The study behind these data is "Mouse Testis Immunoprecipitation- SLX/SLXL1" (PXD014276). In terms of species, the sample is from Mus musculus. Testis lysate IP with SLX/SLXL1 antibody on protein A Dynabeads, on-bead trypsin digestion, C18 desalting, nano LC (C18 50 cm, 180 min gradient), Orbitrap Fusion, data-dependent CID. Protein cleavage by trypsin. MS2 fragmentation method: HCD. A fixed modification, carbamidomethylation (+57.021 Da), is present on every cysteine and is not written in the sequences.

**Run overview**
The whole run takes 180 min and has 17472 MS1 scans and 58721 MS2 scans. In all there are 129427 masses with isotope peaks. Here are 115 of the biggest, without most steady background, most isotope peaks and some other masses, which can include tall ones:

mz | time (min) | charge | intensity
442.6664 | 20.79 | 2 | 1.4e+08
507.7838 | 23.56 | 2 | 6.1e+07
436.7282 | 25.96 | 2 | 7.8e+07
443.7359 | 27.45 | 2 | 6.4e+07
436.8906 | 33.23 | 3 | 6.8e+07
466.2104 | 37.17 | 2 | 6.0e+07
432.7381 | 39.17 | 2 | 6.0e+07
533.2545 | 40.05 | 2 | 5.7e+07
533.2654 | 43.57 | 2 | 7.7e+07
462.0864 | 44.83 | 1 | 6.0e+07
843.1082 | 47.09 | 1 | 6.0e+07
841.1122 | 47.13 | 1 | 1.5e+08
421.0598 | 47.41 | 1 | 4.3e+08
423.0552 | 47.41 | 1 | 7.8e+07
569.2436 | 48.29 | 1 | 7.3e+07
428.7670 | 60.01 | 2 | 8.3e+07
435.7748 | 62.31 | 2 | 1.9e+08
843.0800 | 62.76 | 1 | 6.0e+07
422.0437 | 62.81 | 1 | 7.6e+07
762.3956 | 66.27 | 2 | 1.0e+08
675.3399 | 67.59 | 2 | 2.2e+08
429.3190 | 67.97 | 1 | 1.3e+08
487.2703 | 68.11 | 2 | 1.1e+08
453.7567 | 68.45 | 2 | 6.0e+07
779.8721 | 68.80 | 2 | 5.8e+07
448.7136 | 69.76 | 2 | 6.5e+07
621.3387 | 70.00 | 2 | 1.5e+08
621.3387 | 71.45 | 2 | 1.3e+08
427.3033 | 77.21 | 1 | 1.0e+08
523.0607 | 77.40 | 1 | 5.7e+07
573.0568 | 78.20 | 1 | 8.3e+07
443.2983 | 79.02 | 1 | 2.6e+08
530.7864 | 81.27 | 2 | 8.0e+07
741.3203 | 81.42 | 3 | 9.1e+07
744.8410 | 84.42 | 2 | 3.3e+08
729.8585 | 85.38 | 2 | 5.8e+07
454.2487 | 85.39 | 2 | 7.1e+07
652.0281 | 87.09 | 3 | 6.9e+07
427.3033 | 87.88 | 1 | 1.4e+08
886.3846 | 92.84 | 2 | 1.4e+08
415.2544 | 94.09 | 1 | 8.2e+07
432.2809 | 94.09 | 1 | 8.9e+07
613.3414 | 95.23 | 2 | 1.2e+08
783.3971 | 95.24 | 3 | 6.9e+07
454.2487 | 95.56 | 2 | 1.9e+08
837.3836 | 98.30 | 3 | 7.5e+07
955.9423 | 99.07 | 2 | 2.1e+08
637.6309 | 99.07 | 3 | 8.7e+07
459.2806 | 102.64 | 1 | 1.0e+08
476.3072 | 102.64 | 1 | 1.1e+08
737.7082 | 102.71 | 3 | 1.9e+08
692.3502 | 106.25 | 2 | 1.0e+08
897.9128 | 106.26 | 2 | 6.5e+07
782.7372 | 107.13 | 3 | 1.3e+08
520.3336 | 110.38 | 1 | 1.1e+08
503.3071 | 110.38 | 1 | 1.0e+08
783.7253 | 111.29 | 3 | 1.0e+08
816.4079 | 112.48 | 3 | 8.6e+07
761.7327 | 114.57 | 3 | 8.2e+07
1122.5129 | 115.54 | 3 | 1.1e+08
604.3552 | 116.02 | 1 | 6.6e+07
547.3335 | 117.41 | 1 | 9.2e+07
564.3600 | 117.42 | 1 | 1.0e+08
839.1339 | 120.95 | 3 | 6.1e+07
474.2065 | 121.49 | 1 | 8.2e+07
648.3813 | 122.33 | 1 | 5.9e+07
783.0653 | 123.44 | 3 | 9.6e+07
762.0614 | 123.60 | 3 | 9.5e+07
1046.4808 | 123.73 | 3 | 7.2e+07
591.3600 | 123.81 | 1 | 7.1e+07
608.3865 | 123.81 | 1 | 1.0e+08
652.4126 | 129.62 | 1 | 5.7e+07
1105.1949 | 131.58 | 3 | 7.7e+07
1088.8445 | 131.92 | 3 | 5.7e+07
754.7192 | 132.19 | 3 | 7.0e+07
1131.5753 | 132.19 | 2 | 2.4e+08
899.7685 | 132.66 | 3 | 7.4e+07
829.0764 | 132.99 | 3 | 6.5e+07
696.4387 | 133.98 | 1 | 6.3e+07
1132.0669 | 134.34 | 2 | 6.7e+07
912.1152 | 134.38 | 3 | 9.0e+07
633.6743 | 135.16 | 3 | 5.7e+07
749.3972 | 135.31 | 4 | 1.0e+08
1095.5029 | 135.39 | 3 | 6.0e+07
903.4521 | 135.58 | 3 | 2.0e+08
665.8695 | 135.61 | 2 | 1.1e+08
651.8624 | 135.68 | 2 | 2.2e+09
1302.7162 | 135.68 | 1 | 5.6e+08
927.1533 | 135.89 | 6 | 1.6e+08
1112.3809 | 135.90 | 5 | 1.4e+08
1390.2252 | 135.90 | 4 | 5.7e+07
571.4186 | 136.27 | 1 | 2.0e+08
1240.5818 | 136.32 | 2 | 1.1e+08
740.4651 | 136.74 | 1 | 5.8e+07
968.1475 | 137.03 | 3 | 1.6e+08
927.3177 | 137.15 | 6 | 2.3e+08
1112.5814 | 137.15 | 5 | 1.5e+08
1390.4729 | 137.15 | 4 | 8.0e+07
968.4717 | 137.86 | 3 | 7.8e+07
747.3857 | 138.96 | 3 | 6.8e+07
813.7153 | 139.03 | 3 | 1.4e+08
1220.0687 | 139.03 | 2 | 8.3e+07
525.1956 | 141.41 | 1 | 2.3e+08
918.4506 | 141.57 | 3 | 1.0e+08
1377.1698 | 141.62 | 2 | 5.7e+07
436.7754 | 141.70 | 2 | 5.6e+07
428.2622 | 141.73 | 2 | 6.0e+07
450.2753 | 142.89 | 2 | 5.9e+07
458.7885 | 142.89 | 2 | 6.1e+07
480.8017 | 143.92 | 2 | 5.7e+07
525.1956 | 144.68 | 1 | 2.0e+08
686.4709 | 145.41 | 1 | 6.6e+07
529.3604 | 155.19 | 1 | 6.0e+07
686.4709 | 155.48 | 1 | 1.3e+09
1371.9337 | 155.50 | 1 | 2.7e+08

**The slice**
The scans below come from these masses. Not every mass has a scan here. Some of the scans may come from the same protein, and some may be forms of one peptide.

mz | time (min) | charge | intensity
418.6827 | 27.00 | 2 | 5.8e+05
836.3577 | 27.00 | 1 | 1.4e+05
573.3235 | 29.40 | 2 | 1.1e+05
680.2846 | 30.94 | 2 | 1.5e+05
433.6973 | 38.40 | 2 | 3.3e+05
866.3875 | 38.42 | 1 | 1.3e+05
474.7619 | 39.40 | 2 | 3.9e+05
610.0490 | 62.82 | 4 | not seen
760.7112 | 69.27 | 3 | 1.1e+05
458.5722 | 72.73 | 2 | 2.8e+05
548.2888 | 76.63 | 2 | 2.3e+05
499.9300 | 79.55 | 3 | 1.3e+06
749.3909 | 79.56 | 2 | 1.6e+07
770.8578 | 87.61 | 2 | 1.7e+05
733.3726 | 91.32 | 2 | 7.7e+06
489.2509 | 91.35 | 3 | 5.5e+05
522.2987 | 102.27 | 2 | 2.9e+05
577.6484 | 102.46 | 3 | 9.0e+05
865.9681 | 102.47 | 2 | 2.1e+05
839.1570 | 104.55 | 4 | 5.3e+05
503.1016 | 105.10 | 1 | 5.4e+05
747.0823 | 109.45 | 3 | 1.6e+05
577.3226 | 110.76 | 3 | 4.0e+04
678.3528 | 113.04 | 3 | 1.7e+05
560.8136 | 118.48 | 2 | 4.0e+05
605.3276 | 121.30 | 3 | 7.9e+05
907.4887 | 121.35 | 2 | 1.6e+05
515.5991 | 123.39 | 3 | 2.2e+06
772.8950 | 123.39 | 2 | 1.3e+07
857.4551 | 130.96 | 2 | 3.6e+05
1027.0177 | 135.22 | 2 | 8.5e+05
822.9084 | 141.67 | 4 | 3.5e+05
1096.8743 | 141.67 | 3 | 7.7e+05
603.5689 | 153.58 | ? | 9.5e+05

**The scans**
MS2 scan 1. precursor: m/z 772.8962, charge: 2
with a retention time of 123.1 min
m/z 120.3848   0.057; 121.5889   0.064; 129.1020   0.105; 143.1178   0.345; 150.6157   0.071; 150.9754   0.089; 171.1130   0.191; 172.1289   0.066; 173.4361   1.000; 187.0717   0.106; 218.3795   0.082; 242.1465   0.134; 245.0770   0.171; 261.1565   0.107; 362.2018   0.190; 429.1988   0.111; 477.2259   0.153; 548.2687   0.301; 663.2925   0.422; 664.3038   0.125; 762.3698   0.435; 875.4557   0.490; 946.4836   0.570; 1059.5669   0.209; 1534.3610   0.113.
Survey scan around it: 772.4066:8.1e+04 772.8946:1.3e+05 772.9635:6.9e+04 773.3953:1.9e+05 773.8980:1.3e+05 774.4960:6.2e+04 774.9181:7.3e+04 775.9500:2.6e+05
Rank 1: GLADELALVDADTNK
Estimated confidence: almost certain, 99%
Ion assignments:
m/z 120.3848   0.057 "none"; 121.5889   0.064 "none"; 129.1020   0.105 "y1-18"; 143.1178   0.345 "a2"; 150.6157   0.071 "none"; 150.9754   0.089 "none"; 171.1130   0.191 "b2"; 172.1289   0.066 "none"; 173.4361   1.000 "none"; 187.0717   0.106 "internal AD"; 218.3795   0.082 "none"; 242.1465   0.134 "b3"; 245.0770   0.171 "internal DE"; 261.1565   0.107 "y2"; 362.2018   0.190 "y3"; 429.1988   0.111 "internal LADE"; 477.2259   0.153 "y4"; 548.2687   0.301 "y5"; 663.2925   0.422 "y6"; 664.3038   0.125 "none"; 762.3698   0.435 "y7"; 875.4557   0.490 "y8"; 946.4836   0.570 "y9"; 1059.5669   0.209 "y10"; 1534.3610   0.113 "none".

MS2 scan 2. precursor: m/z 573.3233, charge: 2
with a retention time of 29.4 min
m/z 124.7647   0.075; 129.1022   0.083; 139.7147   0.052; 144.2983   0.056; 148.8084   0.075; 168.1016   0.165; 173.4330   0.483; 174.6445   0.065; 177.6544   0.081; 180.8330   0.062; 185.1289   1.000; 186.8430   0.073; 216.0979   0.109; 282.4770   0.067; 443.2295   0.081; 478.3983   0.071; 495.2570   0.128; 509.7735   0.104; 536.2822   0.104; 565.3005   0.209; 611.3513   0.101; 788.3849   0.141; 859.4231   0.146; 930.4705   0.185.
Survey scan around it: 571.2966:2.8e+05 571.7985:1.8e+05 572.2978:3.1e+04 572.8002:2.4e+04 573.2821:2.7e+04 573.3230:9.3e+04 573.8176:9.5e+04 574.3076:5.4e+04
Rank 1: unidentified

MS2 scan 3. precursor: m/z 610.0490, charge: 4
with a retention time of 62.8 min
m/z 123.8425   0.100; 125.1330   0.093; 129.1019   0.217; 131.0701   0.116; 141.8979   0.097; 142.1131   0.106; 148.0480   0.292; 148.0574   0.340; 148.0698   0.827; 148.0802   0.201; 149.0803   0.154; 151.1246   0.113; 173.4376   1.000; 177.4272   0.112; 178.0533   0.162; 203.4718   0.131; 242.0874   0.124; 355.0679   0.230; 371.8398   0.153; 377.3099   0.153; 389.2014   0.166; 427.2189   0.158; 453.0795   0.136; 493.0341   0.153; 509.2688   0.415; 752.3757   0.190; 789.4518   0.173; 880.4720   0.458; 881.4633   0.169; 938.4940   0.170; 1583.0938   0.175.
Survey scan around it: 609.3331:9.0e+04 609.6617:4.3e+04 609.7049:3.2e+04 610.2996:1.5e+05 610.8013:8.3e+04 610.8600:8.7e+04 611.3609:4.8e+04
Rank 1: unidentified

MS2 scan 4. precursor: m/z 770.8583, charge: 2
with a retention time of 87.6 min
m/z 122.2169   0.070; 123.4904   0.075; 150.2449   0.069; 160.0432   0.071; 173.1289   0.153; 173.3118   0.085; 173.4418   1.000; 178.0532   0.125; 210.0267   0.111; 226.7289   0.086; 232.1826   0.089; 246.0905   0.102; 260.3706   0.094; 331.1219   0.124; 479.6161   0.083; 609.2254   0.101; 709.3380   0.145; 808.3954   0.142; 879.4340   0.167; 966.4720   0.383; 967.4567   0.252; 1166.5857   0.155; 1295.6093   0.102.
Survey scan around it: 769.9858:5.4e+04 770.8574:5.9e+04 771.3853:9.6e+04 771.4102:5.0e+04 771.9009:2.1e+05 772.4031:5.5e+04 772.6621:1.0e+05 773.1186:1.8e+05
Rank 1: MNESISAVSDNFAR
Estimated confidence: highly likely, 90%
Ion assignments:
m/z 122.2169   0.070 "none"; 123.4904   0.075 "none"; 150.2449   0.069 "none"; 160.0432   0.071 "none"; 173.1289   0.153 "none"; 173.3118   0.085 "none"; 173.4418   1.000 "none"; 178.0532   0.125 "none"; 210.0267   0.111 "none"; 226.7289   0.086 "none"; 232.1826   0.089 "none"; 246.0905   0.102 "b2"; 260.3706   0.094 "none"; 331.1219   0.124 "none"; 479.6161   0.083 "none"; 609.2254   0.101 "none"; 709.3380   0.145 "y6"; 808.3954   0.142 "y7"; 879.4340   0.167 "y8"; 966.4720   0.383 "y9"; 967.4567   0.252 "none"; 1166.5857   0.155 "y11"; 1295.6093   0.102 "y12".

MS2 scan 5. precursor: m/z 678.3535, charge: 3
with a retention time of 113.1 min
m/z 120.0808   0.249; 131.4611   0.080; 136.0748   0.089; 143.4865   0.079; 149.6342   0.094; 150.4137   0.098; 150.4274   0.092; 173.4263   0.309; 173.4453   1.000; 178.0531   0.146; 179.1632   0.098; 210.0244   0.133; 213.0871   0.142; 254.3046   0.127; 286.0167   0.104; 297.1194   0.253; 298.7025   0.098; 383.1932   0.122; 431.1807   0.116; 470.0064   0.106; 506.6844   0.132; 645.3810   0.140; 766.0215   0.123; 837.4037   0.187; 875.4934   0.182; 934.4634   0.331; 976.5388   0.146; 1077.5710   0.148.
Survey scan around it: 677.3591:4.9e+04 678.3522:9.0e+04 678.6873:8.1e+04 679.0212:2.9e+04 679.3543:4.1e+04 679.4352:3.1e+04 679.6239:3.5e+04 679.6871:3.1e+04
Rank 1: QGQLSVEDVTTMVLCKPK
Estimated confidence: about even, 60%
Ion assignments:
m/z 120.0808   0.249 "none"; 131.4611   0.080 "none"; 136.0748   0.089 "none"; 143.4865   0.079 "none"; 149.6342   0.094 "none"; 150.4137   0.098 "none"; 150.4274   0.092 "none"; 173.4263   0.309 "none"; 173.4453   1.000 "none"; 178.0531   0.146 "none"; 179.1632   0.098 "none"; 210.0244   0.133 "none"; 213.0871   0.142 "none"; 254.3046   0.127 "none"; 286.0167   0.104 "none"; 297.1194   0.253 "b3-17"; 298.7025   0.098 "none"; 383.1932   0.122 "none"; 431.1807   0.116 "none"; 470.0064   0.106 "none"; 506.6844   0.132 "none"; 645.3810   0.140 "y5"; 766.0215   0.123 "none"; 837.4037   0.187 "none"; 875.4934   0.182 "y7"; 934.4634   0.331 "none"; 976.5388   0.146 "y8"; 1077.5710   0.148 "y9".

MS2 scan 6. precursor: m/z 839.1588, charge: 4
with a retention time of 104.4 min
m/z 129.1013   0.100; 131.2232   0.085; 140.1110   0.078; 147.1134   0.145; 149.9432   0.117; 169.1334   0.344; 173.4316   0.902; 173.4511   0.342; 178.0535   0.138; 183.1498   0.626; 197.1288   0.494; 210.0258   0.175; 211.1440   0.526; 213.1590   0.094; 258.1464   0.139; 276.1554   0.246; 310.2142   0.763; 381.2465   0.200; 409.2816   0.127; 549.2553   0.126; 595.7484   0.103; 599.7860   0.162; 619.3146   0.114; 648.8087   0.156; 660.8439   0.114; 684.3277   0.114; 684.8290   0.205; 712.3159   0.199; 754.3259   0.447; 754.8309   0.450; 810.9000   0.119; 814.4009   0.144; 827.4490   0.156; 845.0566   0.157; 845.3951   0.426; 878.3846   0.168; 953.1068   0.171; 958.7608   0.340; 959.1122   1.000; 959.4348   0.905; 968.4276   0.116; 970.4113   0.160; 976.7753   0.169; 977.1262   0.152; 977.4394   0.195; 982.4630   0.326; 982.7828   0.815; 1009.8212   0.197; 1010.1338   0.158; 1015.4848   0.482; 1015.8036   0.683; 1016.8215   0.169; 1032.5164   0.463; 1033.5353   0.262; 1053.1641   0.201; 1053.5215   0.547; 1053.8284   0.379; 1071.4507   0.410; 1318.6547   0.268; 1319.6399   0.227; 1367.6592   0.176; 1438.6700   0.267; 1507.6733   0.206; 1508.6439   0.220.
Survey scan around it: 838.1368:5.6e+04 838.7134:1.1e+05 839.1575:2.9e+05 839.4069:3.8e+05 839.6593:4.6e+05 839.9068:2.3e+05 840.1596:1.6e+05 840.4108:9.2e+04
Rank 1: VPLVAPEDLRDDVIENAPTTHTEEYSGEEK
Estimated confidence: highly likely, 90%
Ion assignments:
m/z 129.1013   0.100 "y1-18"; 131.2232   0.085 "none"; 140.1110   0.078 "none"; 147.1134   0.145 "y1"; 149.9432   0.117 "none"; 169.1334   0.344 "a2"; 173.4316   0.902 "none"; 173.4511   0.342 "none"; 178.0535   0.138 "none"; 183.1498   0.626 "none"; 197.1288   0.494 "b2"; 210.0258   0.175 "none"; 211.1440   0.526 "none"; 213.1590   0.094 "none"; 258.1464   0.139 "y2-18"; 276.1554   0.246 "y2"; 310.2142   0.763 "b3"; 381.2465   0.200 "none"; 409.2816   0.127 "b4"; 549.2553   0.126 "y5"; 595.7484   0.103 "y10-18^2"; 599.7860   0.162 "none"; 619.3146   0.114 "none"; 648.8087   0.156 "none"; 660.8439   0.114 "b12^2"; 684.3277   0.114 "none"; 684.8290   0.205 "none"; 712.3159   0.199 "y6"; 754.3259   0.447 "y13^2"; 754.8309   0.450 "y13^2+i"; 810.9000   0.119 "none"; 814.4009   0.144 "none"; 827.4490   0.156 "none"; 845.0566   0.157 "y22^3"; 845.3951   0.426 "y22^3+i"; 878.3846   0.168 "none"; 953.1068   0.171 "none"; 958.7608   0.340 "y25^3"; 959.1122   1.000 "none"; 959.4348   0.905 "y17-17^2"; 968.4276   0.116 "none"; 970.4113   0.160 "y8"; 976.7753   0.169 "none"; 977.1262   0.152 "none"; 977.4394   0.195 "none"; 982.4630   0.326 "y26^3"; 982.7828   0.815 "none"; 1009.8212   0.197 "none"; 1010.1338   0.158 "none"; 1015.4848   0.482 "y27^3"; 1015.8036   0.683 "none"; 1016.8215   0.169 "none"; 1032.5164   0.463 "none"; 1033.5353   0.262 "none"; 1053.1641   0.201 "y28^3"; 1053.5215   0.547 "none"; 1053.8284   0.379 "none"; 1071.4507   0.410 "y9"; 1318.6547   0.268 "none"; 1319.6399   0.227 "none"; 1367.6592   0.176 "none"; 1438.6700   0.267 "none"; 1507.6733   0.206 "y13"; 1508.6439   0.220 "none".

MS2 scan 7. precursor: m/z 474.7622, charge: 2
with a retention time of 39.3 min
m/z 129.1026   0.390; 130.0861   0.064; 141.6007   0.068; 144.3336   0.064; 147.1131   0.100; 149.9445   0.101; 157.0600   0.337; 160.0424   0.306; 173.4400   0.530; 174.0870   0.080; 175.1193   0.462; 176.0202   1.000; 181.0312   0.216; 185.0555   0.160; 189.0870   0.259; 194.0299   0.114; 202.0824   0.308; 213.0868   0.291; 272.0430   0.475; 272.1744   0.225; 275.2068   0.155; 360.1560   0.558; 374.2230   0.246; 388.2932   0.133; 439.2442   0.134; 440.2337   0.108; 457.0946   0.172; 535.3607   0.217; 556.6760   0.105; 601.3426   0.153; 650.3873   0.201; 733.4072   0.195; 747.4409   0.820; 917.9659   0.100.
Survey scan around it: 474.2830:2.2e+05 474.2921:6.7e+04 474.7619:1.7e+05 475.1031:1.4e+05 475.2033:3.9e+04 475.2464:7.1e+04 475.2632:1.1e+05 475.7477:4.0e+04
Rank 1: SNPDFLKK
Estimated confidence: almost certain, 99%
Ion assignments:
m/z 129.1026   0.390 "y1-18"; 130.0861   0.064 "y1-17"; 141.6007   0.068 "none"; 144.3336   0.064 "none"; 147.1131   0.100 "y1"; 149.9445   0.101 "none"; 157.0600   0.337 "none"; 160.0424   0.306 "none"; 173.4400   0.530 "none"; 174.0870   0.080 "a2"; 175.1193   0.462 "none"; 176.0202   1.000 "none"; 181.0312   0.216 "none"; 185.0555   0.160 "b2-17"; 189.0870   0.259 "none"; 194.0299   0.114 "none"; 202.0824   0.308 "b2"; 213.0868   0.291 "none"; 272.0430   0.475 "none"; 272.1744   0.225 "none"; 275.2068   0.155 "y2"; 360.1560   0.558 "internal PDF"; 374.2230   0.246 "y6^2"; 388.2932   0.133 "y3"; 439.2442   0.134 "none"; 440.2337   0.108 "none"; 457.0946   0.172 "none"; 535.3607   0.217 "y4"; 556.6760   0.105 "none"; 601.3426   0.153 "none"; 650.3873   0.201 "y5"; 733.4072   0.195 "none"; 747.4409   0.820 "y6"; 917.9659   0.100 "none".

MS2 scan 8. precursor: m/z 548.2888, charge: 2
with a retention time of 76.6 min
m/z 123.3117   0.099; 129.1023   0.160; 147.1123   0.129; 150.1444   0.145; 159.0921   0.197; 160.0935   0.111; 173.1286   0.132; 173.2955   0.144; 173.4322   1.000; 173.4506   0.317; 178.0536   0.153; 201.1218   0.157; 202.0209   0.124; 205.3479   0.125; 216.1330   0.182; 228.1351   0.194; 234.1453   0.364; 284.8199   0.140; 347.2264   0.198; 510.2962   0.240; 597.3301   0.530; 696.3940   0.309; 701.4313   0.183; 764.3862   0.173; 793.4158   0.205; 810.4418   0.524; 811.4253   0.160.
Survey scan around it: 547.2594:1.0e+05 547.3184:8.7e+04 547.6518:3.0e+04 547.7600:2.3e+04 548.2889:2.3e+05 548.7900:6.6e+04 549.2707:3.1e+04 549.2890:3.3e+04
Rank 1: GDLNVSYLSK
Estimated confidence: almost certain, 99%
Ion assignments:
m/z 123.3117   0.099 "none"; 129.1023   0.160 "y1-18"; 147.1123   0.129 "y1"; 150.1444   0.145 "none"; 159.0921   0.197 "none"; 160.0935   0.111 "none"; 173.1286   0.132 "internal LS-28"; 173.2955   0.144 "none"; 173.4322   1.000 "none"; 173.4506   0.317 "none"; 178.0536   0.153 "none"; 201.1218   0.157 "internal LS"; 202.0209   0.124 "none"; 205.3479   0.125 "none"; 216.1330   0.182 "y2-18"; 228.1351   0.194 "internal LN"; 234.1453   0.364 "y2"; 284.8199   0.140 "none"; 347.2264   0.198 "y3"; 510.2962   0.240 "y4"; 597.3301   0.530 "y5"; 696.3940   0.309 "y6"; 701.4313   0.183 "none"; 764.3862   0.173 "none"; 793.4158   0.205 "y7-17"; 810.4418   0.524 "y7"; 811.4253   0.160 "none".

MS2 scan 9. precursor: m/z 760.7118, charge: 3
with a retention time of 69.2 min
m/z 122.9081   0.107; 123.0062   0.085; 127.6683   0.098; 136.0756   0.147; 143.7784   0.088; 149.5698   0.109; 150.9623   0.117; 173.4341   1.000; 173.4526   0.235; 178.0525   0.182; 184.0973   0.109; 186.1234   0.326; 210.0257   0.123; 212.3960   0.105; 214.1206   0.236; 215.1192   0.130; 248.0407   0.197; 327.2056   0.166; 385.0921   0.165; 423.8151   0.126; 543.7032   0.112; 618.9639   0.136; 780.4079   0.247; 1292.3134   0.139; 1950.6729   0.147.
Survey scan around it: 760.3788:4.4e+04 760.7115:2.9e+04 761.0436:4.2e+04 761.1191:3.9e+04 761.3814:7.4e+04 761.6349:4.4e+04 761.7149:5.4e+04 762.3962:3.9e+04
Rank 1: NVIIWGNHSSTQYPDVNHAK
Estimated confidence: about even, 60%
Ion assignments:
m/z 122.9081   0.107 "none"; 123.0062   0.085 "none"; 127.6683   0.098 "none"; 136.0756   0.147 "immonium Y"; 143.7784   0.088 "none"; 149.5698   0.109 "none"; 150.9623   0.117 "none"; 173.4341   1.000 "none"; 173.4526   0.235 "none"; 178.0525   0.182 "none"; 184.0973   0.109 "none"; 186.1234   0.326 "a2"; 210.0257   0.123 "none"; 212.3960   0.105 "none"; 214.1206   0.236 "b2"; 215.1192   0.130 "none"; 248.0407   0.197 "none"; 327.2056   0.166 "b3"; 385.0921   0.165 "none"; 423.8151   0.126 "none"; 543.7032   0.112 "none"; 618.9639   0.136 "none"; 780.4079   0.247 "y7"; 1292.3134   0.139 "none"; 1950.6729   0.147 "none".

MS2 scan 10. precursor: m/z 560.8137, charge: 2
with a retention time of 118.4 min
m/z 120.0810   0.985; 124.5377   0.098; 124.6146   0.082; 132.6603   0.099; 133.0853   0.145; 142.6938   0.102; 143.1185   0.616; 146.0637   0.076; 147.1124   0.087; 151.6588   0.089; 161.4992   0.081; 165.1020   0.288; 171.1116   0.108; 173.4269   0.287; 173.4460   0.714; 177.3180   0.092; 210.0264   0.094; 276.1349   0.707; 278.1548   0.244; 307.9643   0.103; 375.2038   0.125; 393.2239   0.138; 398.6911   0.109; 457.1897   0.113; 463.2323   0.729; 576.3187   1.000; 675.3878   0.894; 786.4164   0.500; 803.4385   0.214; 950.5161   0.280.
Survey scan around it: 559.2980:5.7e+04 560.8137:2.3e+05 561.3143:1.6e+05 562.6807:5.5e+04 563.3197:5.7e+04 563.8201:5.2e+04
Rank 1: GIFQVLGQMK
Estimated confidence: almost certain, 99%
Ion assignments:
m/z 120.0810   0.985 "immonium F"; 124.5377   0.098 "none"; 124.6146   0.082 "none"; 132.6603   0.099 "none"; 133.0853   0.145 "none"; 142.6938   0.102 "none"; 143.1185   0.616 "a2"; 146.0637   0.076 "none"; 147.1124   0.087 "y1"; 151.6588   0.089 "none"; 161.4992   0.081 "none"; 165.1020   0.288 "none"; 171.1116   0.108 "b2"; 173.4269   0.287 "none"; 173.4460   0.714 "none"; 177.3180   0.092 "none"; 210.0264   0.094 "none"; 276.1349   0.707 "internal FQ"; 278.1548   0.244 "y2"; 307.9643   0.103 "none"; 375.2038   0.125 "internal FQV"; 393.2239   0.138 "none"; 398.6911   0.109 "none"; 457.1897   0.113 "none"; 463.2323   0.729 "y4"; 576.3187   1.000 "y5"; 675.3878   0.894 "y6"; 786.4164   0.500 "y7-17"; 803.4385   0.214 "y7"; 950.5161   0.280 "y8".

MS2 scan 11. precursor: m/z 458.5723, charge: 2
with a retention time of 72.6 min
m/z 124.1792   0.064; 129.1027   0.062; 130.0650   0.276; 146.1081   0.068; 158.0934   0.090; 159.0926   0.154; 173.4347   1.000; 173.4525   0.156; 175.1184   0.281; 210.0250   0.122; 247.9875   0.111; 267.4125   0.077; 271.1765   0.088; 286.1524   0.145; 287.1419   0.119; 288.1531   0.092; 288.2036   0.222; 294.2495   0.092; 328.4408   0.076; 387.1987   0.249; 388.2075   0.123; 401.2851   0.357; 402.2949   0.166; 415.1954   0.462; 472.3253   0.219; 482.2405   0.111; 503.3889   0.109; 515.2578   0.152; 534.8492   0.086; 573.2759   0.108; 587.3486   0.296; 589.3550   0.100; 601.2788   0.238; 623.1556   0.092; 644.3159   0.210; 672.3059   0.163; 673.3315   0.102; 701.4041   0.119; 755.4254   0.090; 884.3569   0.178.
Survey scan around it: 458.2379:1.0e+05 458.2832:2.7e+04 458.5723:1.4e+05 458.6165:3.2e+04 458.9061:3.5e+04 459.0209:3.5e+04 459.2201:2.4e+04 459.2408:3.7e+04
Rank 1: no peptide assigned
Part of the spectrum fits: REEWANDALLR, 3+, precursor 458.24. Ions: y1 175.1184, b2 286.1524, y2 288.2036, y3 401.2851, b3 415.1954, y4 472.3253, y5 587.3486, b5 672.3059

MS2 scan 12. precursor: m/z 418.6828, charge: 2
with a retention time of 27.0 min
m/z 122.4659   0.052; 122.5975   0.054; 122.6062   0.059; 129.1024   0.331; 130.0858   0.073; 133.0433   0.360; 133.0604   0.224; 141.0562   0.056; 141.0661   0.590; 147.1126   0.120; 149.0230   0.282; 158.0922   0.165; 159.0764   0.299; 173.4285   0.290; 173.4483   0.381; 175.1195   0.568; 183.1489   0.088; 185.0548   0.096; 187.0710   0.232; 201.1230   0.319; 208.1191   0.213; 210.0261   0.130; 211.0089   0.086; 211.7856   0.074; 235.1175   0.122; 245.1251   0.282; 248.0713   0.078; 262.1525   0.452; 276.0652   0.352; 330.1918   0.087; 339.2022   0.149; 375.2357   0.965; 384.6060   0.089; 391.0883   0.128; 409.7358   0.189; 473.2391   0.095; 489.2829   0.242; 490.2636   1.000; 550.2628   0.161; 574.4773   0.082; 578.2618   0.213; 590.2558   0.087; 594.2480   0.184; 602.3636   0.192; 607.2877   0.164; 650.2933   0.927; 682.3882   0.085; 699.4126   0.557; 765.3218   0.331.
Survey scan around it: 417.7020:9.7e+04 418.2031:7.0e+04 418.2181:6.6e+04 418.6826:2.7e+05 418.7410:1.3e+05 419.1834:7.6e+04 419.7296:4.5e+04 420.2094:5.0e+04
Rank 1: ADCDISR
Estimated confidence: almost certain, 99%
Ion assignments:
m/z 122.4659   0.052 "none"; 122.5975   0.054 "none"; 122.6062   0.059 "none"; 129.1024   0.331 "none"; 130.0858   0.073 "none"; 133.0433   0.360 "immonium C(cam)"; 133.0604   0.224 "none"; 141.0562   0.056 "none"; 141.0661   0.590 "none"; 147.1126   0.120 "none"; 149.0230   0.282 "none"; 158.0922   0.165 "y1-17"; 159.0764   0.299 "a2"; 173.4285   0.290 "none"; 173.4483   0.381 "none"; 175.1195   0.568 "y1"; 183.1489   0.088 "none"; 185.0548   0.096 "none"; 187.0710   0.232 "b2"; 201.1230   0.319 "internal IS"; 208.1191   0.213 "none"; 210.0261   0.130 "none"; 211.0089   0.086 "none"; 211.7856   0.074 "none"; 235.1175   0.122 "none"; 245.1251   0.282 "y2-17"; 248.0713   0.078 "internal DC-28"; 262.1525   0.452 "y2"; 276.0652   0.352 "internal DC"; 330.1918   0.087 "none"; 339.2022   0.149 "none"; 375.2357   0.965 "y3"; 384.6060   0.089 "none"; 391.0883   0.128 "none"; 409.7358   0.189 "none"; 473.2391   0.095 "y4-17"; 489.2829   0.242 "none"; 490.2636   1.000 "y4"; 550.2628   0.161 "none"; 574.4773   0.082 "none"; 578.2618   0.213 "none"; 590.2558   0.087 "none"; 594.2480   0.184 "none"; 602.3636   0.192 "none"; 607.2877   0.164 "none"; 650.2933   0.927 "y5"; 682.3882   0.085 "none"; 699.4126   0.557 "none"; 765.3218   0.331 "y6".

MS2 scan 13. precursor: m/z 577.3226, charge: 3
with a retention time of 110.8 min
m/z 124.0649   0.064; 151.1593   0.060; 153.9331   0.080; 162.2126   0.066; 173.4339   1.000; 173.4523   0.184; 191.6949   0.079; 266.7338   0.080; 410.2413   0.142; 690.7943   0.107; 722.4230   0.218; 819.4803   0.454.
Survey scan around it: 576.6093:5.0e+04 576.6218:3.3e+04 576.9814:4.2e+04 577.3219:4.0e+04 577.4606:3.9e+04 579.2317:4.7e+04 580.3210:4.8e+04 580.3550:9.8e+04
Rank 1: APSEVIQVSPGYTLIR
Estimated confidence: about even, 60%
Ion assignments:
m/z 124.0649   0.064 "none"; 151.1593   0.060 "none"; 153.9331   0.080 "none"; 162.2126   0.066 "none"; 173.4339   1.000 "none"; 173.4523   0.184 "none"; 191.6949   0.079 "none"; 266.7338   0.080 "none"; 410.2413   0.142 "y7^2"; 690.7943   0.107 "none"; 722.4230   0.218 "y6"; 819.4803   0.454 "y7".

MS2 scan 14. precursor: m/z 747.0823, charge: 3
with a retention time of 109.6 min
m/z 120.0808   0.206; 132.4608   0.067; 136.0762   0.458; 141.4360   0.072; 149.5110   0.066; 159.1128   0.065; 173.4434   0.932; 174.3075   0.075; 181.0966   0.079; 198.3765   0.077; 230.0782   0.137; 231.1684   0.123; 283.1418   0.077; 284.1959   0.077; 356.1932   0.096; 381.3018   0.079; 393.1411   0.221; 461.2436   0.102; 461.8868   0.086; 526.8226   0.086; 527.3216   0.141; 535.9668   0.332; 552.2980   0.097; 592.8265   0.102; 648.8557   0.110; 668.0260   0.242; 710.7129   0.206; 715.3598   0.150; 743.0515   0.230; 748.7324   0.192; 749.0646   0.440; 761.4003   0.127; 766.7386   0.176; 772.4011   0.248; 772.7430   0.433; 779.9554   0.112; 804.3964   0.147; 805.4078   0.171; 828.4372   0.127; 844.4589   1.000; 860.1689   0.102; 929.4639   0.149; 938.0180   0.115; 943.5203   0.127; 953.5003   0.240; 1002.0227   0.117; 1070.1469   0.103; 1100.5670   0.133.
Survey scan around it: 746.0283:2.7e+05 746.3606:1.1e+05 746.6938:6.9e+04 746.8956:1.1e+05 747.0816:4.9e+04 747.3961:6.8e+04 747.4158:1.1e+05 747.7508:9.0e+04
Rank 1: [Acetyl]-STVKEQLIQNLVPEDKLSR
Estimated confidence: about even, 55%
Ion assignments:
m/z 120.0808   0.206 "none"; 132.4608   0.067 "none"; 136.0762   0.458 "none"; 141.4360   0.072 "none"; 149.5110   0.066 "none"; 159.1128   0.065 "none"; 173.4434   0.932 "none"; 174.3075   0.075 "none"; 181.0966   0.079 "none"; 198.3765   0.077 "none"; 230.0782   0.137 "none"; 231.1684   0.123 "none"; 283.1418   0.077 "none"; 284.1959   0.077 "none"; 356.1932   0.096 "none"; 381.3018   0.079 "none"; 393.1411   0.221 "none"; 461.2436   0.102 "none"; 461.8868   0.086 "none"; 526.8226   0.086 "none"; 527.3216   0.141 "none"; 535.9668   0.332 "none"; 552.2980   0.097 "none"; 592.8265   0.102 "none"; 648.8557   0.110 "b11^2"; 668.0260   0.242 "none"; 710.7129   0.206 "none"; 715.3598   0.150 "b6"; 743.0515   0.230 "none"; 748.7324   0.192 "none"; 749.0646   0.440 "none"; 761.4003   0.127 "none"; 766.7386   0.176 "none"; 772.4011   0.248 "none"; 772.7430   0.433 "none"; 779.9554   0.112 "none"; 804.3964   0.147 "none"; 805.4078   0.171 "none"; 828.4372   0.127 "b7"; 844.4589   1.000 "y7"; 860.1689   0.102 "none"; 929.4639   0.149 "none"; 938.0180   0.115 "none"; 943.5203   0.127 "y8"; 953.5003   0.240 "none"; 1002.0227   0.117 "none"; 1070.1469   0.103 "none"; 1100.5670   0.133 "none".

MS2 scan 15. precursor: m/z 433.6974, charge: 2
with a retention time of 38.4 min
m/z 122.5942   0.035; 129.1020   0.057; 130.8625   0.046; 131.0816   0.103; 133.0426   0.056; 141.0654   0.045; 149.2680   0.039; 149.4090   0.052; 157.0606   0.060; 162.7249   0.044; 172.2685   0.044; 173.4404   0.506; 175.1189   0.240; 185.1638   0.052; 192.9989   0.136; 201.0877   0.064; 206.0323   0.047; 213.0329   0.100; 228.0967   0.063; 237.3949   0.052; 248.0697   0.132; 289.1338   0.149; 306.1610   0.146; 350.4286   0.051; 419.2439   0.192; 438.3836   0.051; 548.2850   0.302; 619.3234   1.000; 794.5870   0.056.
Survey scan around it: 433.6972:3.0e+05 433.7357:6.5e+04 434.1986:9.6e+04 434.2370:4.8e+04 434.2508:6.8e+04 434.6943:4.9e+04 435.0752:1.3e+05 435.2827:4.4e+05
Rank 1: SCAEIMR
Estimated confidence: almost certain, 99%
Ion assignments:
m/z 122.5942   0.035 "none"; 129.1020   0.057 "none"; 130.8625   0.046 "none"; 131.0816   0.103 "none"; 133.0426   0.056 "immonium C(cam)"; 141.0654   0.045 "none"; 149.2680   0.039 "none"; 149.4090   0.052 "none"; 157.0606   0.060 "none"; 162.7249   0.044 "none"; 172.2685   0.044 "none"; 173.4404   0.506 "none"; 175.1189   0.240 "y1"; 185.1638   0.052 "none"; 192.9989   0.136 "none"; 201.0877   0.064 "internal AE"; 206.0323   0.047 "none"; 213.0329   0.100 "none"; 228.0967   0.063 "none"; 237.3949   0.052 "none"; 248.0697   0.132 "b2"; 289.1338   0.149 "y2-17"; 306.1610   0.146 "y2"; 350.4286   0.051 "none"; 419.2439   0.192 "y3"; 438.3836   0.051 "none"; 548.2850   0.302 "y4"; 619.3234   1.000 "y5"; 794.5870   0.056 "none".

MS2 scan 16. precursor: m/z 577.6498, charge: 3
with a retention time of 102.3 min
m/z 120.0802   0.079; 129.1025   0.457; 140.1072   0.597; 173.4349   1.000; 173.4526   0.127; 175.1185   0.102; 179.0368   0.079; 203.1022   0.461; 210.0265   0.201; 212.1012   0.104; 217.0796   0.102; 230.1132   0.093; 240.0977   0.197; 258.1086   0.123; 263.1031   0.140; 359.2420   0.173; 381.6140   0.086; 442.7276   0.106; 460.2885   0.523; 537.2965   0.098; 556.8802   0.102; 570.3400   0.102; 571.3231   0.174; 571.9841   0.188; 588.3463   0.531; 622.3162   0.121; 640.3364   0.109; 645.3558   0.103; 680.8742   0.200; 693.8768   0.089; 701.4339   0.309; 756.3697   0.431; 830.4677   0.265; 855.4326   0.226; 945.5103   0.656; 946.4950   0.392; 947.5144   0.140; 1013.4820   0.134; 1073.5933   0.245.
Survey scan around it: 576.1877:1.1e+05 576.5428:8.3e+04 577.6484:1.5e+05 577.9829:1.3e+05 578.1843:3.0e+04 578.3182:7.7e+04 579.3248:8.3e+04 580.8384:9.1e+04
Rank 1: QEISSLKDELQTALR
Estimated confidence: almost certain, 99%
Ion assignments:
m/z 120.0802   0.079 "none"; 129.1025   0.457 "none"; 140.1072   0.597 "none"; 173.4349   1.000 "none"; 173.4526   0.127 "none"; 175.1185   0.102 "y1"; 179.0368   0.079 "none"; 203.1022   0.461 "none"; 210.0265   0.201 "none"; 212.1012   0.104 "none"; 217.0796   0.102 "none"; 230.1132   0.093 "a2"; 240.0977   0.197 "b2-18"; 258.1086   0.123 "b2"; 263.1031   0.140 "none"; 359.2420   0.173 "y3"; 381.6140   0.086 "none"; 442.7276   0.106 "b8-17^2"; 460.2885   0.523 "y4"; 537.2965   0.098 "y9^2"; 556.8802   0.102 "none"; 570.3400   0.102 "y5-18"; 571.3231   0.174 "y5-17"; 571.9841   0.188 "none"; 588.3463   0.531 "y5"; 622.3162   0.121 "none"; 640.3364   0.109 "b6-18"; 645.3558   0.103 "none"; 680.8742   0.200 "y12^2"; 693.8768   0.089 "none"; 701.4339   0.309 "y6"; 756.3697   0.431 "none"; 830.4677   0.265 "y7"; 855.4326   0.226 "none"; 945.5103   0.656 "y8"; 946.4950   0.392 "none"; 947.5144   0.140 "none"; 1013.4820   0.134 "b9-17"; 1073.5933   0.245 "y9".

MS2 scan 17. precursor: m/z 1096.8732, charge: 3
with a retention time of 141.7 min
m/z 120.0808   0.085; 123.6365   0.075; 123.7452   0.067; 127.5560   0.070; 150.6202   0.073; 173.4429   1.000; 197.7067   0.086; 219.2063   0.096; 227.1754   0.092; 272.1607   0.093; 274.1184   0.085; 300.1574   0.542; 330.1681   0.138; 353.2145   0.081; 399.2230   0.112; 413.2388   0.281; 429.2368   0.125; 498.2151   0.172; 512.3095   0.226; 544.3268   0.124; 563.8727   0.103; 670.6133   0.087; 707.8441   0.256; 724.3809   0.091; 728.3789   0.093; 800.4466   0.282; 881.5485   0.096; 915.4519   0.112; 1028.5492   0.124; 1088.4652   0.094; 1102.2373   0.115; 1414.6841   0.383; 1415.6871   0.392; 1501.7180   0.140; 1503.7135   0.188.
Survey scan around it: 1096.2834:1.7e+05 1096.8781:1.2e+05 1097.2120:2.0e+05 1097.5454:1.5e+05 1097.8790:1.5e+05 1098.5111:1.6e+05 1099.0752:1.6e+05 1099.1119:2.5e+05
Rank 1: ADIIVSELLGSFADNELSPECLDGAQHFLK
Estimated confidence: highly likely, 90%
Ion assignments:
m/z 120.0808   0.085 "immonium F"; 123.6365   0.075 "none"; 123.7452   0.067 "none"; 127.5560   0.070 "none"; 150.6202   0.073 "none"; 173.4429   1.000 "none"; 197.7067   0.086 "none"; 219.2063   0.096 "none"; 227.1754   0.092 "internal II"; 272.1607   0.093 "a3"; 274.1184   0.085 "none"; 300.1574   0.542 "b3"; 330.1681   0.138 "internal SEL"; 353.2145   0.081 "none"; 399.2230   0.112 "none"; 413.2388   0.281 "b4"; 429.2368   0.125 "internal IVSE"; 498.2151   0.172 "none"; 512.3095   0.226 "b5"; 544.3268   0.124 "y4"; 563.8727   0.103 "none"; 670.6133   0.087 "none"; 707.8441   0.256 "y12^2"; 724.3809   0.091 "none"; 728.3789   0.093 "b7"; 800.4466   0.282 "y7"; 881.5485   0.096 "none"; 915.4519   0.112 "y8"; 1028.5492   0.124 "y9"; 1088.4652   0.094 "none"; 1102.2373   0.115 "none"; 1414.6841   0.383 "y12"; 1415.6871   0.392 "y12+i"; 1501.7180   0.140 "y13"; 1503.7135   0.188 "none".

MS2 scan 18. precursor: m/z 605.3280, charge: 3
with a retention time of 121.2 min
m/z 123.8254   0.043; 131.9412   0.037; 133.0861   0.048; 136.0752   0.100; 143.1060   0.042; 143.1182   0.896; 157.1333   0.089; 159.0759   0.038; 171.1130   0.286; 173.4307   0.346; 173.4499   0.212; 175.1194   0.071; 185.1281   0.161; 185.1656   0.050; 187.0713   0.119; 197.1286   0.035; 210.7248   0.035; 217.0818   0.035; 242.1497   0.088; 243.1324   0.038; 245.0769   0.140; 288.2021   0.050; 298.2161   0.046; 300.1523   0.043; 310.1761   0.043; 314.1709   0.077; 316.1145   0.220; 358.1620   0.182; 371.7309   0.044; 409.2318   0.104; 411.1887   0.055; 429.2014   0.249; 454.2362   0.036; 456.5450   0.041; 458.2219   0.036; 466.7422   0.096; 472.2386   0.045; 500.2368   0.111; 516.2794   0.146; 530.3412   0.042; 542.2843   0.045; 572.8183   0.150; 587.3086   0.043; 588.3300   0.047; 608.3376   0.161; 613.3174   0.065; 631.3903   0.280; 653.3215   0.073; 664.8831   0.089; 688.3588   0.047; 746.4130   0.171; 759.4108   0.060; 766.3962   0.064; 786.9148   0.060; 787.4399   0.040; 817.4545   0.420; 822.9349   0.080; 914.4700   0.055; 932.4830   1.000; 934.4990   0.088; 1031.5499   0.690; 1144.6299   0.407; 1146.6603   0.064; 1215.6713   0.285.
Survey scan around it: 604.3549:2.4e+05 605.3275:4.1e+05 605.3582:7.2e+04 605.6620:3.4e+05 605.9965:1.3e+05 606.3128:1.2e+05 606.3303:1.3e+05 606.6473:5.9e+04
Against scan 1, the neutral mass is about 269.18 Da heavier. Shared peaks include scan 1's b2 and b3. Moved by the same mass: scan 1's y2 to 530.3412 (y4 here), y3 to 631.3903 (y5 here), y4 to 746.4130 (y6 here), y5 to 817.4545 (y7 here), y6 to 932.4830 (y8 here).
Rank 1: GLADELALVDADTNKLR
Estimated confidence: almost certain, 99%
Ion assignments:
m/z 123.8254   0.043 "none"; 131.9412   0.037 "none"; 133.0861   0.048 "none"; 136.0752   0.100 "none"; 143.1060   0.042 "none"; 143.1182   0.896 "a2"; 157.1333   0.089 "internal LA-28"; 159.0759   0.038 "internal AD-28"; 171.1130   0.286 "b2"; 173.4307   0.346 "none"; 173.4499   0.212 "none"; 175.1194   0.071 "y1"; 185.1281   0.161 "internal LA"; 185.1656   0.050 "none"; 187.0713   0.119 "internal AD"; 197.1286   0.035 "none"; 210.7248   0.035 "none"; 217.0818   0.035 "internal DT"; 242.1497   0.088 "b3"; 243.1324   0.038 "internal EL"; 245.0769   0.140 "internal DE"; 288.2021   0.050 "y2"; 298.2161   0.046 "none"; 300.1523   0.043 "none"; 310.1761   0.043 "none"; 314.1709   0.077 "internal ELA"; 316.1145   0.220 "internal ADE"; 358.1620   0.182 "internal DEL"; 371.7309   0.044 "none"; 409.2318   0.104 "y7^2"; 411.1887   0.055 "none"; 429.2014   0.249 "internal LADE"; 454.2362   0.036 "none"; 456.5450   0.041 "none"; 458.2219   0.036 "none"; 466.7422   0.096 "y8^2"; 472.2386   0.045 "none"; 500.2368   0.111 "none"; 516.2794   0.146 "y9^2"; 530.3412   0.042 "y4"; 542.2843   0.045 "none"; 572.8183   0.150 "y10^2"; 587.3086   0.043 "none"; 588.3300   0.047 "none"; 608.3376   0.161 "y11^2"; 613.3174   0.065 "none"; 631.3903   0.280 "y5"; 653.3215   0.073 "none"; 664.8831   0.089 "y12^2"; 688.3588   0.047 "none"; 746.4130   0.171 "y6"; 759.4108   0.060 "none"; 766.3962   0.064 "none"; 786.9148   0.060 "y14^2"; 787.4399   0.040 "none"; 817.4545   0.420 "y7"; 822.9349   0.080 "none"; 914.4700   0.055 "y8-18"; 932.4830   1.000 "y8"; 934.4990   0.088 "none"; 1031.5499   0.690 "y9"; 1144.6299   0.407 "y10"; 1146.6603   0.064 "none"; 1215.6713   0.285 "y11".

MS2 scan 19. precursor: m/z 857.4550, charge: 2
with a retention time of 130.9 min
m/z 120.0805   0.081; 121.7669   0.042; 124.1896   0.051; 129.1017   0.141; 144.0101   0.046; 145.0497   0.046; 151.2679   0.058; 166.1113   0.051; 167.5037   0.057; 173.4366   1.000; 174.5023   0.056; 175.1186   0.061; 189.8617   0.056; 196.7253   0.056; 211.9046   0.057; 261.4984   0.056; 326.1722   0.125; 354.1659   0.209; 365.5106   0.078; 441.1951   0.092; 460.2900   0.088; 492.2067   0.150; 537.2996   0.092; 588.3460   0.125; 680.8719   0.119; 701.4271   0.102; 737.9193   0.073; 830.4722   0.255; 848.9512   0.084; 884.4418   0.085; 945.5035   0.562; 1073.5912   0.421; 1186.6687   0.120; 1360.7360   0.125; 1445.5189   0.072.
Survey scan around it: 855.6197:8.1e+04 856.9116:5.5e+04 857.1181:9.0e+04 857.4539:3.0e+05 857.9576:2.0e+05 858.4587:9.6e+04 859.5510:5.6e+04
Relative to scan 16, this peptide measures about 17.03 Da lighter. Recurring here: scan 16's y4, y5, y6, y7, y8, y9, y9^2 and y12^2.
Rank 1: [Gln->pyro-Glu]-QEISSLKDELQTALR
Estimated confidence: almost certain, 99%
Ion assignments:
m/z 120.0805   0.081 "none"; 121.7669   0.042 "none"; 124.1896   0.051 "none"; 129.1017   0.141 "none"; 144.0101   0.046 "none"; 145.0497   0.046 "none"; 151.2679   0.058 "none"; 166.1113   0.051 "none"; 167.5037   0.057 "none"; 173.4366   1.000 "none"; 174.5023   0.056 "none"; 175.1186   0.061 "y1"; 189.8617   0.056 "none"; 196.7253   0.056 "none"; 211.9046   0.057 "none"; 261.4984   0.056 "none"; 326.1722   0.125 "a3"; 354.1659   0.209 "b3"; 365.5106   0.078 "none"; 441.1951   0.092 "b4"; 460.2900   0.088 "y4"; 492.2067   0.150 "none"; 537.2996   0.092 "y9^2"; 588.3460   0.125 "y5"; 680.8719   0.119 "y12^2"; 701.4271   0.102 "y6"; 737.9193   0.073 "none"; 830.4722   0.255 "y7"; 848.9512   0.084 "precursor-17^2"; 884.4418   0.085 "b8"; 945.5035   0.562 "y8"; 1073.5912   0.421 "y9"; 1186.6687   0.120 "y10"; 1360.7360   0.125 "y12"; 1445.5189   0.072 "none".

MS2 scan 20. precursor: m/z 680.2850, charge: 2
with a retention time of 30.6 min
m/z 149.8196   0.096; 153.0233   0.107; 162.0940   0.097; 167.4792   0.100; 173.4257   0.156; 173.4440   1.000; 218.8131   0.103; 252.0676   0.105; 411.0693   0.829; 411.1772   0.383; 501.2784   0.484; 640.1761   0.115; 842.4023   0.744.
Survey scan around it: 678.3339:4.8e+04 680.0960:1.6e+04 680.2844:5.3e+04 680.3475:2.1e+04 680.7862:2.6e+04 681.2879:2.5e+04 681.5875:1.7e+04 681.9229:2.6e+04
Rank 1: GGDQCPEDPQTR
Estimated confidence: about even, 60%
Ion assignments:
m/z 149.8196   0.096 "none"; 153.0233   0.107 "none"; 162.0940   0.097 "none"; 167.4792   0.100 "none"; 173.4257   0.156 "none"; 173.4440   1.000 "none"; 218.8131   0.103 "none"; 252.0676   0.105 "none"; 411.0693   0.829 "none"; 411.1772   0.383 "none"; 501.2784   0.484 "y4"; 640.1761   0.115 "none"; 842.4023   0.744 "y7".

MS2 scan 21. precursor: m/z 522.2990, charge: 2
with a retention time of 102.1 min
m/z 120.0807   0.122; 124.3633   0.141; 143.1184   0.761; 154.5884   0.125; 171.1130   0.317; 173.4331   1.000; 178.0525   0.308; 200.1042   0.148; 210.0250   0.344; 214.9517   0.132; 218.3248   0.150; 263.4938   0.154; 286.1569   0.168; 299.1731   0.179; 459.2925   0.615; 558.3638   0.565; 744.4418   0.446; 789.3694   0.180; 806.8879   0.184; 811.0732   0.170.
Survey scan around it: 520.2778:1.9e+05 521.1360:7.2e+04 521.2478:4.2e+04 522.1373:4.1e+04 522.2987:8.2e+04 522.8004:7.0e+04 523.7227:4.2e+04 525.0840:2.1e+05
Rank 1: GLEWVAQIK
Estimated confidence: almost certain, 99%
Ion assignments:
m/z 120.0807   0.122 "none"; 124.3633   0.141 "none"; 143.1184   0.761 "a2"; 154.5884   0.125 "none"; 171.1130   0.317 "b2"; 173.4331   1.000 "none"; 178.0525   0.308 "none"; 200.1042   0.148 "internal AQ"; 210.0250   0.344 "none"; 214.9517   0.132 "none"; 218.3248   0.150 "none"; 263.4938   0.154 "none"; 286.1569   0.168 "internal WV"; 299.1731   0.179 "internal VAQ"; 459.2925   0.615 "y4"; 558.3638   0.565 "y5"; 744.4418   0.446 "y6"; 789.3694   0.180 "none"; 806.8879   0.184 "none"; 811.0732   0.170 "none".

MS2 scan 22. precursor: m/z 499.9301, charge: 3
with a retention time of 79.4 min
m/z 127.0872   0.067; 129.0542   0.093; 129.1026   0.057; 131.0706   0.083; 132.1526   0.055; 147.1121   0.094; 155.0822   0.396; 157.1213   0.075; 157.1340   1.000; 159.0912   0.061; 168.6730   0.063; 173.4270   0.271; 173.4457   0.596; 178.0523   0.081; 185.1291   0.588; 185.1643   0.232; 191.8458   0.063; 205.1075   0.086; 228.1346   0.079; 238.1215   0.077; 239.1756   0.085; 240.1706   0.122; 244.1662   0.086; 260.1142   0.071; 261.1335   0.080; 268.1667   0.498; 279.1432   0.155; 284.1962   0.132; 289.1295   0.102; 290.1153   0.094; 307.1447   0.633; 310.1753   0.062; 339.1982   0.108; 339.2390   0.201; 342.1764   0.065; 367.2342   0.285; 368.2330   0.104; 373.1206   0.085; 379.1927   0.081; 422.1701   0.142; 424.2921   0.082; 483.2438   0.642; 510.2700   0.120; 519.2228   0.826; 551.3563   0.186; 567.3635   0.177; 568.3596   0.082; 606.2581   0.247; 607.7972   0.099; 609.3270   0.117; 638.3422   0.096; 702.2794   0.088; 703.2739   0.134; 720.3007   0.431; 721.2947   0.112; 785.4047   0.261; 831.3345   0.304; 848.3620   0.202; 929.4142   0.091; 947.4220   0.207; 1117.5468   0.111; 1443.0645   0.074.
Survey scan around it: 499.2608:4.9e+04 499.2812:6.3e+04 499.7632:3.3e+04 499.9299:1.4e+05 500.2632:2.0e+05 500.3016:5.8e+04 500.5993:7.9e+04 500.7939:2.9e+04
Rank 1: AIVPGIVQNSPDCK
Estimated confidence: almost certain, 99%
Ion assignments:
m/z 127.0872   0.067 "internal PG-28"; 129.0542   0.093 "none"; 129.1026   0.057 "y1-18"; 131.0706   0.083 "none"; 132.1526   0.055 "none"; 147.1121   0.094 "y1"; 155.0822   0.396 "internal PG"; 157.1213   0.075 "none"; 157.1340   1.000 "a2"; 159.0912   0.061 "none"; 168.6730   0.063 "none"; 173.4270   0.271 "none"; 173.4457   0.596 "none"; 178.0523   0.081 "none"; 185.1291   0.588 "b2"; 185.1643   0.232 "none"; 191.8458   0.063 "none"; 205.1075   0.086 "none"; 228.1346   0.079 "internal VQ"; 238.1215   0.077 "none"; 239.1756   0.085 "none"; 240.1706   0.122 "none"; 244.1662   0.086 "none"; 260.1142   0.071 "y4^2"; 261.1335   0.080 "none"; 268.1667   0.498 "internal PGI"; 279.1432   0.155 "none"; 284.1962   0.132 "b3"; 289.1295   0.102 "none"; 290.1153   0.094 "y2-17"; 307.1447   0.633 "y2"; 310.1753   0.062 "none"; 339.1982   0.108 "none"; 339.2390   0.201 "none"; 342.1764   0.065 "internal VQN"; 367.2342   0.285 "internal IVPG"; 368.2330   0.104 "none"; 373.1206   0.085 "internal PDC"; 379.1927   0.081 "none"; 422.1701   0.142 "y3"; 424.2921   0.082 "none"; 483.2438   0.642 "none"; 510.2700   0.120 "none"; 519.2228   0.826 "y4"; 551.3563   0.186 "b6"; 567.3635   0.177 "none"; 568.3596   0.082 "none"; 606.2581   0.247 "y5"; 607.7972   0.099 "y11^2"; 609.3270   0.117 "none"; 638.3422   0.096 "none"; 702.2794   0.088 "y6-18"; 703.2739   0.134 "y6-17"; 720.3007   0.431 "y6"; 721.2947   0.112 "none"; 785.4047   0.261 "none"; 831.3345   0.304 "y7-17"; 848.3620   0.202 "y7"; 929.4142   0.091 "y8-18"; 947.4220   0.207 "y8"; 1117.5468   0.111 "y10"; 1443.0645   0.074 "none".

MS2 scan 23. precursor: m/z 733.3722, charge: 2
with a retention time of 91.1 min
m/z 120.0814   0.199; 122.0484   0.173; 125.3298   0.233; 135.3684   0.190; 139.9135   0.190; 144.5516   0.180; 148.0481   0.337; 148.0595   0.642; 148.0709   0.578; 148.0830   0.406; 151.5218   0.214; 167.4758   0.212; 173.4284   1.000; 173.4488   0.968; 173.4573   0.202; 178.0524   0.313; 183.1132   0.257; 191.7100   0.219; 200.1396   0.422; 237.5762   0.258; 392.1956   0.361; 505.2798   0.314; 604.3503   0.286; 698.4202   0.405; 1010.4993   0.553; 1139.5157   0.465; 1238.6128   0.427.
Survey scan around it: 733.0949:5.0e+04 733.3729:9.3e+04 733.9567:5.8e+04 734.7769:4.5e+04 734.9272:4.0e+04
Rank 1: QVVEGGYEVLNMK
Estimated confidence: highly likely, 90%
Ion assignments:
m/z 120.0814   0.199 "none"; 122.0484   0.173 "none"; 125.3298   0.233 "none"; 135.3684   0.190 "none"; 139.9135   0.190 "none"; 144.5516   0.180 "none"; 148.0481   0.337 "none"; 148.0595   0.642 "none"; 148.0709   0.578 "none"; 148.0830   0.406 "none"; 151.5218   0.214 "none"; 167.4758   0.212 "none"; 173.4284   1.000 "none"; 173.4488   0.968 "none"; 173.4573   0.202 "none"; 178.0524   0.313 "none"; 183.1132   0.257 "none"; 191.7100   0.219 "none"; 200.1396   0.422 "a2"; 237.5762   0.258 "none"; 392.1956   0.361 "y3"; 505.2798   0.314 "y4"; 604.3503   0.286 "y5"; 698.4202   0.405 "none"; 1010.4993   0.553 "y9"; 1139.5157   0.465 "none"; 1238.6128   0.427 "y11".

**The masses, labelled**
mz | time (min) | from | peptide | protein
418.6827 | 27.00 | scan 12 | ADCDISR | Mprip
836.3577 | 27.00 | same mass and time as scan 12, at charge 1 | ADCDISR | Mprip
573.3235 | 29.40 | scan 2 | unknown | -
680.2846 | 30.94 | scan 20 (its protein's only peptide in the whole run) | GGDQCPEDPQTR (uncertain) | Gtsf1l, if the peptide is right (rests on one peptide)
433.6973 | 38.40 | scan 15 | SCAEIMR | Cypt12
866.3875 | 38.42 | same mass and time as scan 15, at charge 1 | SCAEIMR | Cypt12
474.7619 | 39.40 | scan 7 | SNPDFLKK | Mprip
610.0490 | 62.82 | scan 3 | unknown | -
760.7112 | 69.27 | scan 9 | NVIIWGNHSSTQYPDVNHAK (uncertain) | Mdh1, if the peptide is right
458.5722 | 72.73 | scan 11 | unknown | -
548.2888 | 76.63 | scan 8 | GDLNVSYLSK | Tcp11
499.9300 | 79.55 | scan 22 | AIVPGIVQNSPDCK | Ldhc
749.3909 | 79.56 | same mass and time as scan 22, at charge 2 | AIVPGIVQNSPDCK | Ldhc
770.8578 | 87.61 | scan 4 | MNESISAVSDNFAR | Flacc1
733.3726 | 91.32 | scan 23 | QVVEGGYEVLNMK | Ldhc
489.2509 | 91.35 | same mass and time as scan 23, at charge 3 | QVVEGGYEVLNMK | Ldhc
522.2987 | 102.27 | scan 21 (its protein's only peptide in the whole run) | GLEWVAQIK | Ighv6-7 (rests on one peptide)
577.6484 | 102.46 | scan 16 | QEISSLKDELQTALR | Mprip
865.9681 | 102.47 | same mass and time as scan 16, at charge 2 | QEISSLKDELQTALR | Mprip
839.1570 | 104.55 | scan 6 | VPLVAPEDLRDDVIENAPTTHTEEYSGEEK | a variant or close relative of Prmt5
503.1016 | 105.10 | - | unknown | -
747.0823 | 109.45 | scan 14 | [Acetyl]-STVKEQLIQNLVPEDKLSR (uncertain) | Ldhc, if the peptide is right
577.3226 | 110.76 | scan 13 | APSEVIQVSPGYTLIR (uncertain) | Flacc1, if the peptide is right
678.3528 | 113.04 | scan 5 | QGQLSVEDVTTMVLCKPK (uncertain) | Bbip1, if the peptide is right
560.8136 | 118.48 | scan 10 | GIFQVLGQMK | Tcp11
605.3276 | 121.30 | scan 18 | GLADELALVDADTNKLR | Ldhc
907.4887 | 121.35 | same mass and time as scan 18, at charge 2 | GLADELALVDADTNKLR | Ldhc
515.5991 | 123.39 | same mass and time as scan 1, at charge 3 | GLADELALVDADTNK | Ldhc
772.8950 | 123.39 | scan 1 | GLADELALVDADTNK | Ldhc
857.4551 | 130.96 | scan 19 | [Gln->pyro-Glu]-QEISSLKDELQTALR | Mprip
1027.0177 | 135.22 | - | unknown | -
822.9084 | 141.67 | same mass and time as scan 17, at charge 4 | ADIIVSELLGSFADNELSPECLDGAQHFLK | Prmt5
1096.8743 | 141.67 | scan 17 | ADIIVSELLGSFADNELSPECLDGAQHFLK | Prmt5
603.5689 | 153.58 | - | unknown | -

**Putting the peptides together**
- Scans 1, 18, 22 and 23: 4 peptides of L-lactate dehydrogenase C chain (Ldhc, P00342). These scans cover residues 43-59, 119-132 and 233-245 of its 332 residues. Scan 14 may belong here too.
- Scans 6 and 17: 2 peptides of Protein arginine N-methyltransferase 5 (Prmt5, Q8CIG8) or of its close relatives.
- Scans 7, 12, 16 and 19: 3 peptides of Myosin phosphatase Rho-interacting protein (Mprip, P97434). These scans cover residues 917-931, 954-960 and 992-999 of its 1024 residues.
- Scans 8 and 10: 2 peptides of T-complex protein 11 (Tcp11, Q01755). These scans cover residues 216-225 and 258-267 of its 566 residues.